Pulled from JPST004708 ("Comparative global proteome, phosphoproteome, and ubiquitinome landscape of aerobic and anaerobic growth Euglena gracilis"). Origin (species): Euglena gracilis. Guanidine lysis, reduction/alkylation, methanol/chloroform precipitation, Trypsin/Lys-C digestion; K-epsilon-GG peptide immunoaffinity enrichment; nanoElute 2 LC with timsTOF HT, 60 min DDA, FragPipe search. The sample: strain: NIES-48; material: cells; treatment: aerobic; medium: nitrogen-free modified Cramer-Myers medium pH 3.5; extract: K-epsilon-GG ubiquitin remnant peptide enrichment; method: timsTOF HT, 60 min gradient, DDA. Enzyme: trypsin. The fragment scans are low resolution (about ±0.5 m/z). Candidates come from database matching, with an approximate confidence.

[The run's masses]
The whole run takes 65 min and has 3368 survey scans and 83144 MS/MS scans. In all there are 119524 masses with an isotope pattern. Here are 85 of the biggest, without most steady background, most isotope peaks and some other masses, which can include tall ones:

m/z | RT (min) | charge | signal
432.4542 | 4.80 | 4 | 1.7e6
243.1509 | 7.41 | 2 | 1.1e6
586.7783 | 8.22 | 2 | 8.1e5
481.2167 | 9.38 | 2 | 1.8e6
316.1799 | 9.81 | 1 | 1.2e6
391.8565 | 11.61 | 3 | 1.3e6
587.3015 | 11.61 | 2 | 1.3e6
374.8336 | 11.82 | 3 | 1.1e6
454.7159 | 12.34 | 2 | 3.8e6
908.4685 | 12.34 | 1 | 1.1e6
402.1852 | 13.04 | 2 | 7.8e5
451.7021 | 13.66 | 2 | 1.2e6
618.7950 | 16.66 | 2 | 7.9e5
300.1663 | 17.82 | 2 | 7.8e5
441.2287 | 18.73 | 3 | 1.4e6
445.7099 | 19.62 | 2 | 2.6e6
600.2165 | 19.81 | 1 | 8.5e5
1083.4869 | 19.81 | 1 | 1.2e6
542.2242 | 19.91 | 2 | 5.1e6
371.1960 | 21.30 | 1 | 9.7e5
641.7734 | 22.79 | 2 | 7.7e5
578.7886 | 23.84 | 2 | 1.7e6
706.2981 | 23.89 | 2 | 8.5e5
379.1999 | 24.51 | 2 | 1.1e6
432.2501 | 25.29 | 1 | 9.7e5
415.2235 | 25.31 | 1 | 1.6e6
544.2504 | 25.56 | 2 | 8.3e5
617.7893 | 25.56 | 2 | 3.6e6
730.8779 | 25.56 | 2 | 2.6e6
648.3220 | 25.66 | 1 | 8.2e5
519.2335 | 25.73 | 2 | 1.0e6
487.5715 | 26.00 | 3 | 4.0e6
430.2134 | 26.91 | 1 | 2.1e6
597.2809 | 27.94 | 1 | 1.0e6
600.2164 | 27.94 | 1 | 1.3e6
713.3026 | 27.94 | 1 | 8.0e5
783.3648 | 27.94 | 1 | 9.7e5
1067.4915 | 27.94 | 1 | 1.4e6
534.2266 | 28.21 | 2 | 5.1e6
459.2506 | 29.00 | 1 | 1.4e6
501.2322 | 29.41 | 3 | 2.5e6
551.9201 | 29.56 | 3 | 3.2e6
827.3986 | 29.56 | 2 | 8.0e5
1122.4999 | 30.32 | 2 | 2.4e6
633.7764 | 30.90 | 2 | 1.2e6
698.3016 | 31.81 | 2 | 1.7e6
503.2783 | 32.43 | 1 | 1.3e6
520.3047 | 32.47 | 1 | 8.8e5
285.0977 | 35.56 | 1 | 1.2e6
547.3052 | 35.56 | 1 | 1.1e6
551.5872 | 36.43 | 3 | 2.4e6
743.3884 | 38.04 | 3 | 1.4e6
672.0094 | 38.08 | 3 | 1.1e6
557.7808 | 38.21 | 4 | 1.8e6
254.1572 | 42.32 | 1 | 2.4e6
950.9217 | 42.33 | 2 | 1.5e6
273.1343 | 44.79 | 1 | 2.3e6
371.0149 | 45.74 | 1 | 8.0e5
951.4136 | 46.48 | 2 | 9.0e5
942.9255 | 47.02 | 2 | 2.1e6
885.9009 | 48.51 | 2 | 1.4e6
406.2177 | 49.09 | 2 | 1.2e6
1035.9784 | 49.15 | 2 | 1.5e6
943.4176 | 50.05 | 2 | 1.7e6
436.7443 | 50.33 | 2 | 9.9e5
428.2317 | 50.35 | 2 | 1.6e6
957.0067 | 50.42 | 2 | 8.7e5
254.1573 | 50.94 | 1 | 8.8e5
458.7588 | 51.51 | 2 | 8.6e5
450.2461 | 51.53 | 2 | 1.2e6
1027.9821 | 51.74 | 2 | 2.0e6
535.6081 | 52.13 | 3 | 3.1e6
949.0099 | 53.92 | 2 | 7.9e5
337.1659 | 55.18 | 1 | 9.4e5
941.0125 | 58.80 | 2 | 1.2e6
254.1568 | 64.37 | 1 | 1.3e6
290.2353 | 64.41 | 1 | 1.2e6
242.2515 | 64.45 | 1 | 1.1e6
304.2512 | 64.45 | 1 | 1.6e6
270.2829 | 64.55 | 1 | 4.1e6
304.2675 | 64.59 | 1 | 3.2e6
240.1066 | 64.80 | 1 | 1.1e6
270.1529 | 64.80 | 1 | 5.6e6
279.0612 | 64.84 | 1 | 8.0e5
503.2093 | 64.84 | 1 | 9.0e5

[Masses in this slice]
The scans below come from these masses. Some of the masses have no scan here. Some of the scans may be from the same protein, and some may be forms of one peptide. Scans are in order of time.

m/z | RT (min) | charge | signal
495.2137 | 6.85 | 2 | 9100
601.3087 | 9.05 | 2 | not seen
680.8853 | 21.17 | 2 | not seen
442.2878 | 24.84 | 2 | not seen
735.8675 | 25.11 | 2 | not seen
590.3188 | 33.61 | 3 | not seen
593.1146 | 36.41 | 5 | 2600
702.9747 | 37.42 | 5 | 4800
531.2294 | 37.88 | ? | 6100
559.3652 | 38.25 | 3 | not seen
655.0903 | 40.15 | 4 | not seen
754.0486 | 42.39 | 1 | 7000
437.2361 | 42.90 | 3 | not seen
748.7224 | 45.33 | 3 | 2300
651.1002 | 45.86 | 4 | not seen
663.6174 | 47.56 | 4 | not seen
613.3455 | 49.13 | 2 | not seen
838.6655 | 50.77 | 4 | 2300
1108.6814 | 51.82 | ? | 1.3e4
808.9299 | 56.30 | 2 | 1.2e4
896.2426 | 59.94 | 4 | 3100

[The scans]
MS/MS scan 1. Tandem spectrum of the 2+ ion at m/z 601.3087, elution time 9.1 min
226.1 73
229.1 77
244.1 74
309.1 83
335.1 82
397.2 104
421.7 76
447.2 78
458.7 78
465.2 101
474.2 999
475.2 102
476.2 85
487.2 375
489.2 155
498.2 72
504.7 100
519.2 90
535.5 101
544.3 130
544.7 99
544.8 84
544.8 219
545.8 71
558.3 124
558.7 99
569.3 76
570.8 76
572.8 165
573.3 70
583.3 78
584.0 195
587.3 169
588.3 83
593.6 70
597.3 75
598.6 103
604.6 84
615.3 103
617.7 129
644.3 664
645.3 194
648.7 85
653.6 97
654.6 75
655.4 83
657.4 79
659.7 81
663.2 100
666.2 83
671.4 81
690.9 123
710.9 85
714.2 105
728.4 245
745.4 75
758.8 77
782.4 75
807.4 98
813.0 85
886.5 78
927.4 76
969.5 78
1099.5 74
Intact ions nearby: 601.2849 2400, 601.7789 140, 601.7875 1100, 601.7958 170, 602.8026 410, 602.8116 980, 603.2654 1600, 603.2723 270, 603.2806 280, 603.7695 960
Ions assigned:
- 474.2: y(4)
- 587.3: y(5) +L
- 644.3: y(6) +G
- 886.5: y(7) +K(gg)
- 487.2: y(8)^2 +S
- 544.8: y(9)^2 +D
- 229.1: b(2) +ID
- 558.3: b(4) +SK(gg)
- 615.3: b(5) +G
- 728.4: b(6) +L
- 569.3: y(5)-18
- 597.3: b(5)-18
- 807.4: b(7)-18
- 475.2: y(4) M+1
- 588.3: y(5) M+1
- 645.3: y(6) M+1
Hits: {"IDSK(gg)GLPSDR": "99%"}

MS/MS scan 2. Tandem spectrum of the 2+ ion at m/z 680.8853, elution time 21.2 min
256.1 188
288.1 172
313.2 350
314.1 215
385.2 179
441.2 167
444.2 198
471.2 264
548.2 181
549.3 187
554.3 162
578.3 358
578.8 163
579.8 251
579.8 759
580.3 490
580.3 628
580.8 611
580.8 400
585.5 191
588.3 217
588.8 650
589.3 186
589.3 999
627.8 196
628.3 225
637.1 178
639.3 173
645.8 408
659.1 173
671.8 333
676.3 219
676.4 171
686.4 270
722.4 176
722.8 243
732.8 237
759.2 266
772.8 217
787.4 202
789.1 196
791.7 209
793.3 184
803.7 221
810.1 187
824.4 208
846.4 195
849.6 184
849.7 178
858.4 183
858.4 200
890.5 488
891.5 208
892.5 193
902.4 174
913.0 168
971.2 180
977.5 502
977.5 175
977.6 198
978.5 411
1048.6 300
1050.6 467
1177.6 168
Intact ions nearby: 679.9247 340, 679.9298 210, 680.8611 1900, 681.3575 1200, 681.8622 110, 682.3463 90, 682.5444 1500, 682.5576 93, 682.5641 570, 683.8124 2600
Ions assigned:
- 548.2: y(5)
- 676.3: y(6) +K
- 890.5: y(8) +TL
- 977.5: y(9) +S
- 1048.6: y(10) +A
- 589.3: y(11)^2 +Q
- 645.8: y(12)^2 +L
- 313.2: b(3) +ALQ
- 471.2: b(5) +AS
- 554.3: b(6)-18
- 579.8: b(11)^2 or y(11)-18^2
- 671.8: precursor-18^2
- 891.5: y(8) M+1
Hits: {"ALQASTLKTWGGK": "99%"}

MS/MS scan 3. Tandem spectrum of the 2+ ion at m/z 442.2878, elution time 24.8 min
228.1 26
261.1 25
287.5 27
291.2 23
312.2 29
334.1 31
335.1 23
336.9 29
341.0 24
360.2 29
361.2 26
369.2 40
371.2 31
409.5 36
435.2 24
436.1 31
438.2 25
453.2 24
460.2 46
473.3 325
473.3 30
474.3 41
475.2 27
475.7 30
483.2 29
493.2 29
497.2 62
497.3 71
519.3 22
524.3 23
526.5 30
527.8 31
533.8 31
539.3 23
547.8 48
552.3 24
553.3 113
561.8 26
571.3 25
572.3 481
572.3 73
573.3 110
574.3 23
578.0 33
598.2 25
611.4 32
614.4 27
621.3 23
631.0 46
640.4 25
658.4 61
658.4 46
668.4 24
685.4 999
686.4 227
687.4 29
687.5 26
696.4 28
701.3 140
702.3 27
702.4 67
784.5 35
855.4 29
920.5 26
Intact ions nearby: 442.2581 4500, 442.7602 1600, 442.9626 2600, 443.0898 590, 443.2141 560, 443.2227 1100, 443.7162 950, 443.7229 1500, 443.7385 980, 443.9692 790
Ions assigned:
- 360.2: y(3) +QGR
- 473.3: y(4) +L
- 572.3: y(5) +V
- 685.4: y(6) +I
- 784.5: y(7) +V
- 312.2: b(3) +VVI
- 524.3: b(5) +VL
- 668.4: y(6)-17
- 686.4: y(6) M+1
Hits: {"VVIVLQGR": "98%"}

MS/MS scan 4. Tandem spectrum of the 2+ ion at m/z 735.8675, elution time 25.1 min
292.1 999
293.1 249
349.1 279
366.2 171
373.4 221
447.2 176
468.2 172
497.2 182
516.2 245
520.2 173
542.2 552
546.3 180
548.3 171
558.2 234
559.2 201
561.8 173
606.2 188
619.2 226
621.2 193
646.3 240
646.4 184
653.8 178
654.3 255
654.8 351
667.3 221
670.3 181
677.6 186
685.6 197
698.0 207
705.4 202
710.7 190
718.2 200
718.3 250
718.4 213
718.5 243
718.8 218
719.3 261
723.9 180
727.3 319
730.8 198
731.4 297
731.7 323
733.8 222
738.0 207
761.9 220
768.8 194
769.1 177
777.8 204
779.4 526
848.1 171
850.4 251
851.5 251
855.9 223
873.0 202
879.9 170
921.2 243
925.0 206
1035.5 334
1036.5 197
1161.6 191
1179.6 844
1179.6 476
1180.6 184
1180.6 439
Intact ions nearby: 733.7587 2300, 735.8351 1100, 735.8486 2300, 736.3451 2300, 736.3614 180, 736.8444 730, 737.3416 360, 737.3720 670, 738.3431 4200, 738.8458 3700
Ions assigned:
- 779.4: y(7)
- 850.4: y(8) +A
- 1035.5: y(10) +GQ
- 561.8: y(11)^2 +S
- 1179.6: y(12) +G
- 654.8: y(13)^2 +Q
- 292.1: b(2) +YQ
- 349.1: b(3) +G
- 621.2: b(6) +SGQ
- 705.4: y(6)-17
- 1161.6: y(12)-18
- 731.4: b(8)-18
- 727.3: precursor-18^2
- 1036.5: y(10) M+1
Hits: {"YQGSGQAGESLFVK": "90%"}

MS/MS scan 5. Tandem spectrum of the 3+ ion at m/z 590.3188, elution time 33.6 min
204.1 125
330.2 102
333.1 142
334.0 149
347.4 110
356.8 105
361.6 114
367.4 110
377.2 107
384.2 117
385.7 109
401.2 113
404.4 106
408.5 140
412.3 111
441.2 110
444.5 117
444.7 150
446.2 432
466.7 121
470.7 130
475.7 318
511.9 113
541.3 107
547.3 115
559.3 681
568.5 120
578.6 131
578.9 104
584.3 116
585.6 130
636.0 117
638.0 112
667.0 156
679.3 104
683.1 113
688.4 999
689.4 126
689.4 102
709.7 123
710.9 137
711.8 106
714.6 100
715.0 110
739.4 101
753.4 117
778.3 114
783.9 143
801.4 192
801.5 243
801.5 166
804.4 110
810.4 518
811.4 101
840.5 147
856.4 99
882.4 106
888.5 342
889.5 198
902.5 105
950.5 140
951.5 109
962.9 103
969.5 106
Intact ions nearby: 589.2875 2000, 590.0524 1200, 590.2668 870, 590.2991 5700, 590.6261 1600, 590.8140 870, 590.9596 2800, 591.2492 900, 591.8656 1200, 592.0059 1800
Ions assigned:
- 204.1: y(2) +GK
- 333.1: y(3) +E
- 446.2: y(4) +L
- 559.3: y(5) +L
- 688.4: y(6) +E
- 801.5: y(7) +L
- 888.5: y(8) +S
- 753.4: b(8)
- 377.2: b(8)^2
- 810.4: b(9) +G
- 441.2: b(10)^2 +A
- 950.5: b(11)-18
- 475.7: b(11)-18^2
- 541.3: b(12)^2 or y(5)-18
- 689.4: y(6) M+1
- 811.4: b(9) M+1
- 889.5: y(8) M+1
- 951.5: b(11)-18 M+1
Hits: {"LSHISTGGGASLELLEGK": "99%"}

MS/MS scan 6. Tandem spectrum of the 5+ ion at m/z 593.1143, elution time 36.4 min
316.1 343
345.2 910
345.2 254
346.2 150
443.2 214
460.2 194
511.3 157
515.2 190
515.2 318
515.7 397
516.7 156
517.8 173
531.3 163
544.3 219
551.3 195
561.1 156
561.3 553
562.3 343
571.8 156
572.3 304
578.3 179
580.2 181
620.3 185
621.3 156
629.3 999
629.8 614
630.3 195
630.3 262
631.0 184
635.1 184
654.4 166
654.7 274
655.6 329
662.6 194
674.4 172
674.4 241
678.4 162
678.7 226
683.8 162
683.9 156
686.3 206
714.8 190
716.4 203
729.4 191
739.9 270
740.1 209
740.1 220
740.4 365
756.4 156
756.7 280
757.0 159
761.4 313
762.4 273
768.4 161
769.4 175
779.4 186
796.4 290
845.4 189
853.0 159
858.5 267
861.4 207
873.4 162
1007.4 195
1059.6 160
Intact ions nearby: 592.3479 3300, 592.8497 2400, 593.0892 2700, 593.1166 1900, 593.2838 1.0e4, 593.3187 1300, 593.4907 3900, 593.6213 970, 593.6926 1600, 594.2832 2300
Ions assigned:
- 345.2: y(3) +PTK
- 460.2: y(4) +D
- 561.3: y(5) +T
- 674.4: y(6) +I
- 761.4: y(7) +S
- 1059.6: y(10) +GKI
- 768.4: y(14)^2
- 796.4: y(15)^2 +G
- 853.0: y(16)^2 +L
- 515.7: b(8)^2
- 572.3: b(9)^2 +I
- 629.3: b(10)^2 +D
- 443.2: y(4)-17
- 544.3: y(5)-17
- 578.3: b(5)-18
Hits: {"HLM(ox)PTRYNIDLGAEFKGKISITDPTK": "90%"}

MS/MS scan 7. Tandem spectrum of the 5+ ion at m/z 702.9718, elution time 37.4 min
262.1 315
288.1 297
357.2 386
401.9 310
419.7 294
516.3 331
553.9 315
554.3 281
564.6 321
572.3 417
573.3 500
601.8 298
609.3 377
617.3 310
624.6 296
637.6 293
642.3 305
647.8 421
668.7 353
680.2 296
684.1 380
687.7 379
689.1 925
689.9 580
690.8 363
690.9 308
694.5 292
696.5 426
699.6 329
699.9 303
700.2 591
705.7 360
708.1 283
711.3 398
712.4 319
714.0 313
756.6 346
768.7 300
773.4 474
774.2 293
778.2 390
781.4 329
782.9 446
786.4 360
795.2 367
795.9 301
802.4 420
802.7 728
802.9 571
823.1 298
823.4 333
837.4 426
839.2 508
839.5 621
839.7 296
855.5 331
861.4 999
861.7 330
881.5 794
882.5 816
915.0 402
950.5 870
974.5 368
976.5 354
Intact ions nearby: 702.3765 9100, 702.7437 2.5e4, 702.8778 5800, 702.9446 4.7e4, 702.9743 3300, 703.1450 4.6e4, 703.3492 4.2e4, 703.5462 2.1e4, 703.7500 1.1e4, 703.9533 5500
Ions assigned: nothing assigned
Hits: unassigned

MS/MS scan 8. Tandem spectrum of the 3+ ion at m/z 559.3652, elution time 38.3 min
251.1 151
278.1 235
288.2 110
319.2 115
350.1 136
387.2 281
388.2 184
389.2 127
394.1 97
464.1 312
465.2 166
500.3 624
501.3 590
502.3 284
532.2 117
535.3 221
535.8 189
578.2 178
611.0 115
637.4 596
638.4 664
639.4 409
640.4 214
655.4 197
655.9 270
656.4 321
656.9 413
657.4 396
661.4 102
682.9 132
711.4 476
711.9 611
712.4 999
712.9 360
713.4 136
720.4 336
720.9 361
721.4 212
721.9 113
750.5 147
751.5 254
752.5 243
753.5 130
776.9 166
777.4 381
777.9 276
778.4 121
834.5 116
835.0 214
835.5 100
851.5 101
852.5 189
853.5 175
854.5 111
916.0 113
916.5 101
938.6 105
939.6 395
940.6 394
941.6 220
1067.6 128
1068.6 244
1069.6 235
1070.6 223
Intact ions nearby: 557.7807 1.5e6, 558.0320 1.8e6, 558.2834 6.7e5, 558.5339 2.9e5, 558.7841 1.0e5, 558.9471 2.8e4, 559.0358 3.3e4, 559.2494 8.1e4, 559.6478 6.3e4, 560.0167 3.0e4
Ions assigned: nothing assigned
Hits: unidentified

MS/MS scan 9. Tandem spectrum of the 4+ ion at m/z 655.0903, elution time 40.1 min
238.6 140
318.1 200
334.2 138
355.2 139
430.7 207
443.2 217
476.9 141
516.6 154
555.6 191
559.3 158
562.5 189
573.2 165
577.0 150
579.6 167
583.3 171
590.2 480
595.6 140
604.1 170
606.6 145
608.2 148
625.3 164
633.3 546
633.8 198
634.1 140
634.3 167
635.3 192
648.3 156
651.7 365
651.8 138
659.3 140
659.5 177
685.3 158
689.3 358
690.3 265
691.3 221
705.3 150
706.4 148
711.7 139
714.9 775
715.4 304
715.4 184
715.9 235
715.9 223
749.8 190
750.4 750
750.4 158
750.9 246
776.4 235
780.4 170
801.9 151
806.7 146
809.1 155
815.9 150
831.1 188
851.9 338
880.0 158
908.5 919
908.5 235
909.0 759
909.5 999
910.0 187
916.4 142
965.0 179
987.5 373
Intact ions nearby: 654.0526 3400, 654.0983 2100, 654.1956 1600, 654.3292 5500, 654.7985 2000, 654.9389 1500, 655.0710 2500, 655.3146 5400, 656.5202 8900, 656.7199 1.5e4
Ions assigned:
- 705.3: y(7)
- 776.4: y(8) +A
- 633.3: y(12)^2
- 714.9: y(13)^2 +Y
- 750.4: y(14)^2 +A
- 815.9: y(15)^2 +M
- 851.9: y(16)^2 +A
- 880.0: y(17)^2 +G
- 908.5: y(18)^2 +G
- 965.0: y(19)^2 +I
- 443.2: b(4)
- 590.2: b(5) +M(ox)
- 689.3: b(6) +V
- 916.4: b(9) +IGG
- 987.5: b(10) +A
- 595.6: b(12)^2 +MA
- 559.3: y(6)-18
- 573.2: b(5)-17
Hits: {"TVNQM(ox)VIGGAMAYTFLKAQGKSTGK": "99%"}

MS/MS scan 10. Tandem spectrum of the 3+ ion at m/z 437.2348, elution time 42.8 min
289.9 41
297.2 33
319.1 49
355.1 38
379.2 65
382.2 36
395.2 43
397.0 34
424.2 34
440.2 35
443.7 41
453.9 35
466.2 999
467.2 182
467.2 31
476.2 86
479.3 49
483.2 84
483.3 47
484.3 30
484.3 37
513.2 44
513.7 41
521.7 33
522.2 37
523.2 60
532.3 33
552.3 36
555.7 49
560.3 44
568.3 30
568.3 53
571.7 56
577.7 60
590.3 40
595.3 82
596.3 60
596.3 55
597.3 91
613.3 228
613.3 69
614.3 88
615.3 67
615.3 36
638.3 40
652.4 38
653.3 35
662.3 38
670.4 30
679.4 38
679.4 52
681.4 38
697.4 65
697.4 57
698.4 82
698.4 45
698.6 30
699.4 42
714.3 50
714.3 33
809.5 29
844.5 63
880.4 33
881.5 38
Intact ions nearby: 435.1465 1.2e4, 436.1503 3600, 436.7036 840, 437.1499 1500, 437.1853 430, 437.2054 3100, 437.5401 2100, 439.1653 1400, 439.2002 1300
Ions assigned:
- 379.2: y(3) +FGR
- 466.2: y(4) +S
- 613.3: y(5) +F
- 714.3: y(6) +T
- 483.2: b(4)
- 697.4: b(6) +LT
- 844.5: b(7) +F
- 595.3: y(5)-18
- 467.2: y(4) M+1
Hits: {"KPWALTFSFGR": "99%"}

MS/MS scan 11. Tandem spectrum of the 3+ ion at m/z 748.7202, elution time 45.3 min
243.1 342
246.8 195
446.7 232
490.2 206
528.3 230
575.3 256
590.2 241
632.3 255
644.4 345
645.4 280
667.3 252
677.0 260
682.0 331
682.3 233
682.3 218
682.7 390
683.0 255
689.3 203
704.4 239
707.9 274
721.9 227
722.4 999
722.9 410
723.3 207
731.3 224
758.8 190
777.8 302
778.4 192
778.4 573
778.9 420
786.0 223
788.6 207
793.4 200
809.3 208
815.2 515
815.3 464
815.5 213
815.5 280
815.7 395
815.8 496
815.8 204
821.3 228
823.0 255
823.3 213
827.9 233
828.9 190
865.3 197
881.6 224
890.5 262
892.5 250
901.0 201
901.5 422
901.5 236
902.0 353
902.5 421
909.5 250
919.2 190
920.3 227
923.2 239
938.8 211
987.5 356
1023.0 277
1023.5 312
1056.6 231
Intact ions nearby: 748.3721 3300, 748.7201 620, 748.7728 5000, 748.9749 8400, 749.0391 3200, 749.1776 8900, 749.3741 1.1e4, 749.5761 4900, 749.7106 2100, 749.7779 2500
Compared with scan 9, this peptide measures about 373.19 Da lighter. Recurring here: that scan's b(5), b(6) and b(10). Shifted by that mass, divided by the ion's charge: scan 9's y(19)^2 to 778.4 (y(15)^2 here).
Ions assigned:
- 644.4: y(6)
- 892.5: y(8) +TF
- 722.4: y(14)^2
- 778.4: y(15)^2 +I
- 827.9: y(16)^2 +V
- 901.5: y(17)^2 +M(ox)
- 1023.0: y(19)^2 +NQ
- 682.3: y(19)^3
- 590.2: b(5)
- 689.3: b(6) +V
- 987.5: b(10)
- 677.0: b(13)^2 +MAY
Hits: {"TVNQM(ox)VIGGAMAYTFLKAQGK": "90%"}

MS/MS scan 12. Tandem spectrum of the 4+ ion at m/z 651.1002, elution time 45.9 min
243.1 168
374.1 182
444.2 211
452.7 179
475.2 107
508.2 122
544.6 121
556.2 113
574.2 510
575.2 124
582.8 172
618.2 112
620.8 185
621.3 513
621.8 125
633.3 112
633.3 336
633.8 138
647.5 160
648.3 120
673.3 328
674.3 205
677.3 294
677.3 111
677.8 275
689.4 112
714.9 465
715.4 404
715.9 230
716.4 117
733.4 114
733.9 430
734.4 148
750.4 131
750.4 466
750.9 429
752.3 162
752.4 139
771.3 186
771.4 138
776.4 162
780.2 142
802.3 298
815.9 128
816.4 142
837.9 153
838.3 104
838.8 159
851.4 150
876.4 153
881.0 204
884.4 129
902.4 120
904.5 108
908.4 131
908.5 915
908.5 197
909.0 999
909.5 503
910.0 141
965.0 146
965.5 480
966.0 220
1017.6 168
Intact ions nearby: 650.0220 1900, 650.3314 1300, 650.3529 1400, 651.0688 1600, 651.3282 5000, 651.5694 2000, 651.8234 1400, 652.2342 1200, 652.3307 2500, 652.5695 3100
Against scan 9, the neutral mass is about 15.96 Da lighter. Recurring here: that scan's y(8), y(12)^2, y(13)^2, y(14)^2, y(15)^2 and y(16)^2. Shifted by that mass: scan 9's b(5) to 574.2, b(6) to 673.3.
Ions assigned:
- 776.4: y(8)
- 904.5: y(9) +K
- 1017.6: y(10) +L
- 633.3: y(12)^2 +TF
- 714.9: y(13)^2 +Y
- 750.4: y(14)^2 +A
- 815.9: y(15)^2 +M
- 851.4: y(16)^2 +A
- 909.0: y(18)^2 +GG
- 965.5: y(19)^2 +I
- 574.2: b(5)
- 673.3: b(6) +V
- 556.2: b(5)-18
- 575.2: b(5) M+1
Hits: {"TVNQMVIGGAMAYTFLKAQGKSTGK": "99%"}

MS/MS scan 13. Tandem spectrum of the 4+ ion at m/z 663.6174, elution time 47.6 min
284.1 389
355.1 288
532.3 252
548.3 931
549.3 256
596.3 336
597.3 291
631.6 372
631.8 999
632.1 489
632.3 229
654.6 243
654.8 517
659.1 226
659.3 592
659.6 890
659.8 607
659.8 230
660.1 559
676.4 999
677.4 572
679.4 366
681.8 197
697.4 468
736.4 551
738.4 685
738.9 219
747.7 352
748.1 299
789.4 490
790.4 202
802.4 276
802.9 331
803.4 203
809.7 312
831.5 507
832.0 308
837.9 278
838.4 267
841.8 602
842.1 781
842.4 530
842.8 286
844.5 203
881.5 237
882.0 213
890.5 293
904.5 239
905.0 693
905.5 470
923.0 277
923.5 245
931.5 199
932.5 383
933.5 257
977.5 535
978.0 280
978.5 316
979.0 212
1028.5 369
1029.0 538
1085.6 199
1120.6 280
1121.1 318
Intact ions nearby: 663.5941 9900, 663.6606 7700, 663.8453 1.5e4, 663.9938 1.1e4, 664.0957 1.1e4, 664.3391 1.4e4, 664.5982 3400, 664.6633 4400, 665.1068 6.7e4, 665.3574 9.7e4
Relative to scan 2, this peptide measures about 1290.68 Da heavier. The peaks in common include that scan's y(5), y(6), y(8) and y(9).
Ions assigned:
- 548.3: y(5)
- 676.4: y(6) +K
- 789.4: y(7) +L
- 890.5: y(8) +T
- 977.5: y(9) +S
- 905.0: y(17)^2
- 978.0: y(18)^2 +F
- 1029.0: y(19)^2 +T
- 1085.6: y(20)^2 +L
- 1121.1: y(21)^2 +A
- 747.7: y(21)^3
- 809.7: y(22)^3 +W
- 842.1: y(23)^3 +P
- 596.3: b(5)
- 697.4: b(6) +T
- 844.5: b(7) +F
- 931.5: b(8) +S
- 681.8: b(12)^2
- 738.4: b(13)^2 +L
- 802.9: b(14)^2 +Q
- 837.9: b(15)^2 +A
- 881.5: b(16)^2 +S
- 932.5: b(17)^2 +T
- 679.4: b(6)-18
- 923.0: b(17)-18^2
- 659.1: precursor-18^4
- 549.3: y(5) M+1
- 677.4: y(6) M+1
- 790.4: y(7) M+1
Hits: {"KPWALTFSFGRALQASTLKTWGGK": "99%"}

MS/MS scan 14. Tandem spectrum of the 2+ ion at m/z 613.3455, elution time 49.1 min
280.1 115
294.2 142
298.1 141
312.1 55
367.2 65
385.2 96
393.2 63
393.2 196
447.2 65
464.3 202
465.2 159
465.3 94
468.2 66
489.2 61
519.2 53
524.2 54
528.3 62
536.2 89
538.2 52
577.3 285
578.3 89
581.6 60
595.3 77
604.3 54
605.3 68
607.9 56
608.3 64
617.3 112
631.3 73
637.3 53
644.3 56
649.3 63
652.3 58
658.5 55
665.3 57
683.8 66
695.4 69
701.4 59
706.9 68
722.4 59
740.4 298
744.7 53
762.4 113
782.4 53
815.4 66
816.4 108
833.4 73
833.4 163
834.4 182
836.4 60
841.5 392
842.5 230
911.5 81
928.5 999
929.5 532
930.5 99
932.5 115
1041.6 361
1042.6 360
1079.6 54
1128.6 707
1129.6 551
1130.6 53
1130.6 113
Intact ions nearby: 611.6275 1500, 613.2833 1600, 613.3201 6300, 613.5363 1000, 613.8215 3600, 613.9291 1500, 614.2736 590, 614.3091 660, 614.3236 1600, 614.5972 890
Ions assigned:
- 294.2: y(2) +FK
- 393.2: y(3) +V
- 464.3: y(4) +A
- 577.3: y(5) +L
- 740.4: y(6) +Y
- 841.5: y(7) +T
- 928.5: y(8) +S
- 1041.6: y(9) +L
- 1128.6: y(10) +S
- 298.1: b(3) +PSL
- 385.2: b(4) +S
- 649.3: b(6) +TY
- 762.4: b(7) +L
- 833.4: b(8) +A
- 932.5: b(9) +V
- 1079.6: b(10) +F
- 447.2: y(4)-17
- 722.4: y(6)-18
- 911.5: y(8)-17
- 280.1: b(3)-18
- 367.2: b(4)-18
- 468.2: b(5)-18
- 631.3: b(6)-18
- 815.4: b(8)-18
- 604.3: precursor-18^2
- 578.3: y(5) M+1
- 842.5: y(7) M+1
- 929.5: y(8) M+1
- 1129.6: y(10) M+1
Hits: {"PSLSTYLAVFK": "99%"}

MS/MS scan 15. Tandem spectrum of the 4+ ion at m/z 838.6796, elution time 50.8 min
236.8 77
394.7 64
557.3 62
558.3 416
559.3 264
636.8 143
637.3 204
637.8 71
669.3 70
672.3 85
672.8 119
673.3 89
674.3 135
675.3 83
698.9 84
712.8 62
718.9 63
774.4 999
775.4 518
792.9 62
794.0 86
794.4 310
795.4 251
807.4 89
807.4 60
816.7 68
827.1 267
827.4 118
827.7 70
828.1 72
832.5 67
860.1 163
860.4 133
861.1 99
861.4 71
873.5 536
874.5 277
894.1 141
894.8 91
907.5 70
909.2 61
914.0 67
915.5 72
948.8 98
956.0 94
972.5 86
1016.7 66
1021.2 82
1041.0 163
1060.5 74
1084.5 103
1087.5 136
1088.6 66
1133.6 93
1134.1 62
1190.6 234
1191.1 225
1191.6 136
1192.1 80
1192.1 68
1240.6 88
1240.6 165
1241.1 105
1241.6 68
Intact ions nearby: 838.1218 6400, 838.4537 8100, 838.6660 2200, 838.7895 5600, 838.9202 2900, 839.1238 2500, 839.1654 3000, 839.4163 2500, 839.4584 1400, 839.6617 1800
Ions assigned:
- 558.3: y(5)
- 673.3: y(6) +D
- 774.4: y(7) +T
- 873.5: y(8) +V
- 972.5: y(9) +V
- 1087.5: y(10) +D
- 956.0: y(17)^2
- 1041.0: y(19)^2 +AV
- 636.8: b(11)^2
- 672.3: b(12)^2 +A
- 1133.6: b(20)^2
- 1190.6: b(21)^2 +D
- 794.4: b(21)^3
- 1240.6: b(22)^2 +V
- 827.4: b(22)^3
- 860.4: b(23)^3 +V
- 894.1: b(24)^3 +T
- 775.4: y(7) M+1
- 874.5: y(8) M+1
- 1088.6: y(10) M+1
Hits: {"C(cam)HGRPSLSTYLAVFKIGDYVDVVTDPSVQK": "90%"}

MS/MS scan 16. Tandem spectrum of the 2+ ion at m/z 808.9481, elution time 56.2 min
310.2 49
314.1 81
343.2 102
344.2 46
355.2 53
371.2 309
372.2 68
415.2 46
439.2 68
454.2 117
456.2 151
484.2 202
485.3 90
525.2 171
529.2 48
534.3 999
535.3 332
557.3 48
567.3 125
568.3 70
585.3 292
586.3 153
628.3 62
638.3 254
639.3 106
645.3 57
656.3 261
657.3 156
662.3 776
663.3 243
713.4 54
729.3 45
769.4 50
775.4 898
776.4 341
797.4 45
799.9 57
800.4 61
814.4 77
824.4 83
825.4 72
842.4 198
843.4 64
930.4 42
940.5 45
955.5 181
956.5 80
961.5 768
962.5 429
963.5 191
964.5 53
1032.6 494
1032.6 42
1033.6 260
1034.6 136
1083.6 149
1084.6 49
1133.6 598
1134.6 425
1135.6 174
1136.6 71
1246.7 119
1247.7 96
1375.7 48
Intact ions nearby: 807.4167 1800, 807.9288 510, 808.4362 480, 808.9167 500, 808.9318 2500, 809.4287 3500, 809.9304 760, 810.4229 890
Ions assigned: nothing assigned
Hits: no reliable match

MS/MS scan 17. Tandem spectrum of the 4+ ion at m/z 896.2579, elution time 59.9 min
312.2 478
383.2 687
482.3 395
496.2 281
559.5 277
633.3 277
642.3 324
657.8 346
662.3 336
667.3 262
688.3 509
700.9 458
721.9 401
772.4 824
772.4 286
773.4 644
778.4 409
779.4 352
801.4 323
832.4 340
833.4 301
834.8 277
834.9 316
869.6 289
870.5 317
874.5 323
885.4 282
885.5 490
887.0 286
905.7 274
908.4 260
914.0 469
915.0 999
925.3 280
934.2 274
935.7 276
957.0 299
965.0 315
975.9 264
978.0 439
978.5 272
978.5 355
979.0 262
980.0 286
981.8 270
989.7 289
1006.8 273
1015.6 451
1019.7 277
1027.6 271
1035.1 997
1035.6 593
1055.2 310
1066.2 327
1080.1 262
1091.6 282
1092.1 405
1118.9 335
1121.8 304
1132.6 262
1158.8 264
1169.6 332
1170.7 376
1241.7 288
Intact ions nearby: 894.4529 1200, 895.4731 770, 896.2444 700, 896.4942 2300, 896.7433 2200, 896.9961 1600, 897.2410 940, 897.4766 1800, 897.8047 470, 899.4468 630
Ions assigned:
- 772.4: y(8)
- 657.8: y(13)^2
- 721.9: y(14)^2 +K
- 778.4: y(15)^2 +L
- 834.9: y(16)^2 +L
- 885.5: y(17)^2 +T
- 914.0: y(18)^2 +G
- 978.5: y(19)^2 +E
- 1035.1: y(20)^2 +L
- 1092.1: y(21)^2 +L
- 1169.6: y(23)^2 +GV
- 980.0: y(29)^3
- 312.2: b(3) +VLV
- 383.2: b(4) +A
- 482.3: b(5) +V
- 1015.6: b(10)
- 869.6: b(17)-18^2
Hits: {"VLVAVYDALATQGVLLEGTLLKPNMVTPGVDSGIK": "90%"}

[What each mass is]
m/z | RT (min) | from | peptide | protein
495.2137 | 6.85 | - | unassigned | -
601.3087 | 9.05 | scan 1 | IDSK(gg)GLPSDR | alp
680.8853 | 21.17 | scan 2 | ALQASTLKTWGGK | alp
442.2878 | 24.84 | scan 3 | VVIVLQGR | 60S large subunit ribosomal protein eL27 (A0A7L5NY17)
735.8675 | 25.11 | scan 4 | YQGSGQAGESLFVK | alp
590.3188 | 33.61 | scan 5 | LSHISTGGGASLELLEGK | PGKS
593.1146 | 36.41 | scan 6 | HLM(ox)PTRYNIDLGAEFKGKISITDPTK | 60S large subunit ribosomal protein eL27 (A0A7L5NY17)
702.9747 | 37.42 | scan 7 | unassigned | -
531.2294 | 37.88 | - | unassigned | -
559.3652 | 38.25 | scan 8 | unassigned | -
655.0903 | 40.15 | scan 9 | TVNQM(ox)VIGGAMAYTFLKAQGKSTGK | PGKS
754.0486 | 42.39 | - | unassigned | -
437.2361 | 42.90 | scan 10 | KPWALTFSFGR | alp
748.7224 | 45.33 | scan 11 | TVNQM(ox)VIGGAMAYTFLKAQGK | PGKS
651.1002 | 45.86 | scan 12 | TVNQMVIGGAMAYTFLKAQGKSTGK | PGKS
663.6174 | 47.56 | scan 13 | KPWALTFSFGRALQASTLKTWGGK | alp
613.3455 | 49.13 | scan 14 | PSLSTYLAVFK | 60S large subunit ribosomal protein eL21 (A0A7L5NVR5)
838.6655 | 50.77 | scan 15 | C(cam)HGRPSLSTYLAVFKIGDYVDVVTDPSVQK | 60S large subunit ribosomal protein eL21 (A0A7L5NVR5)
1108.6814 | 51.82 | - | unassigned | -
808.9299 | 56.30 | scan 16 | unassigned | -
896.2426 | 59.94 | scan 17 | VLVAVYDALATQGVLLEGTLLKPNMVTPGVDSGIK | alp

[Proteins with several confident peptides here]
- Scans 1, 2, 4, 10, 13 and 17: 6 peptides of Fructose-bisphosphate aldolase (alp, Q42728, Euglena gracilis). These scans cover residues 291-300, 347-381, 432-455 and 477-490 of its 494 residues.
- Scans 3 and 6: 2 peptides of 60S large subunit ribosomal protein eL27 (A0A7L5NY17, Euglena gracilis). These scans cover residues 10-17 and 79-104 of its 134 residues.
- Scans 5, 9, 11 and 12: 3 peptides of Phosphoglycerate kinase (PGKS, Q66PT2, Euglena gracilis). These scans cover residues 221-245 and 385-402 of its 414 residues.
- Scans 14 and 15: 2 peptides of 60S large subunit ribosomal protein eL21 (A0A7L5NVR5, Euglena gracilis). These scans cover residues 21-50 of its 159 residues.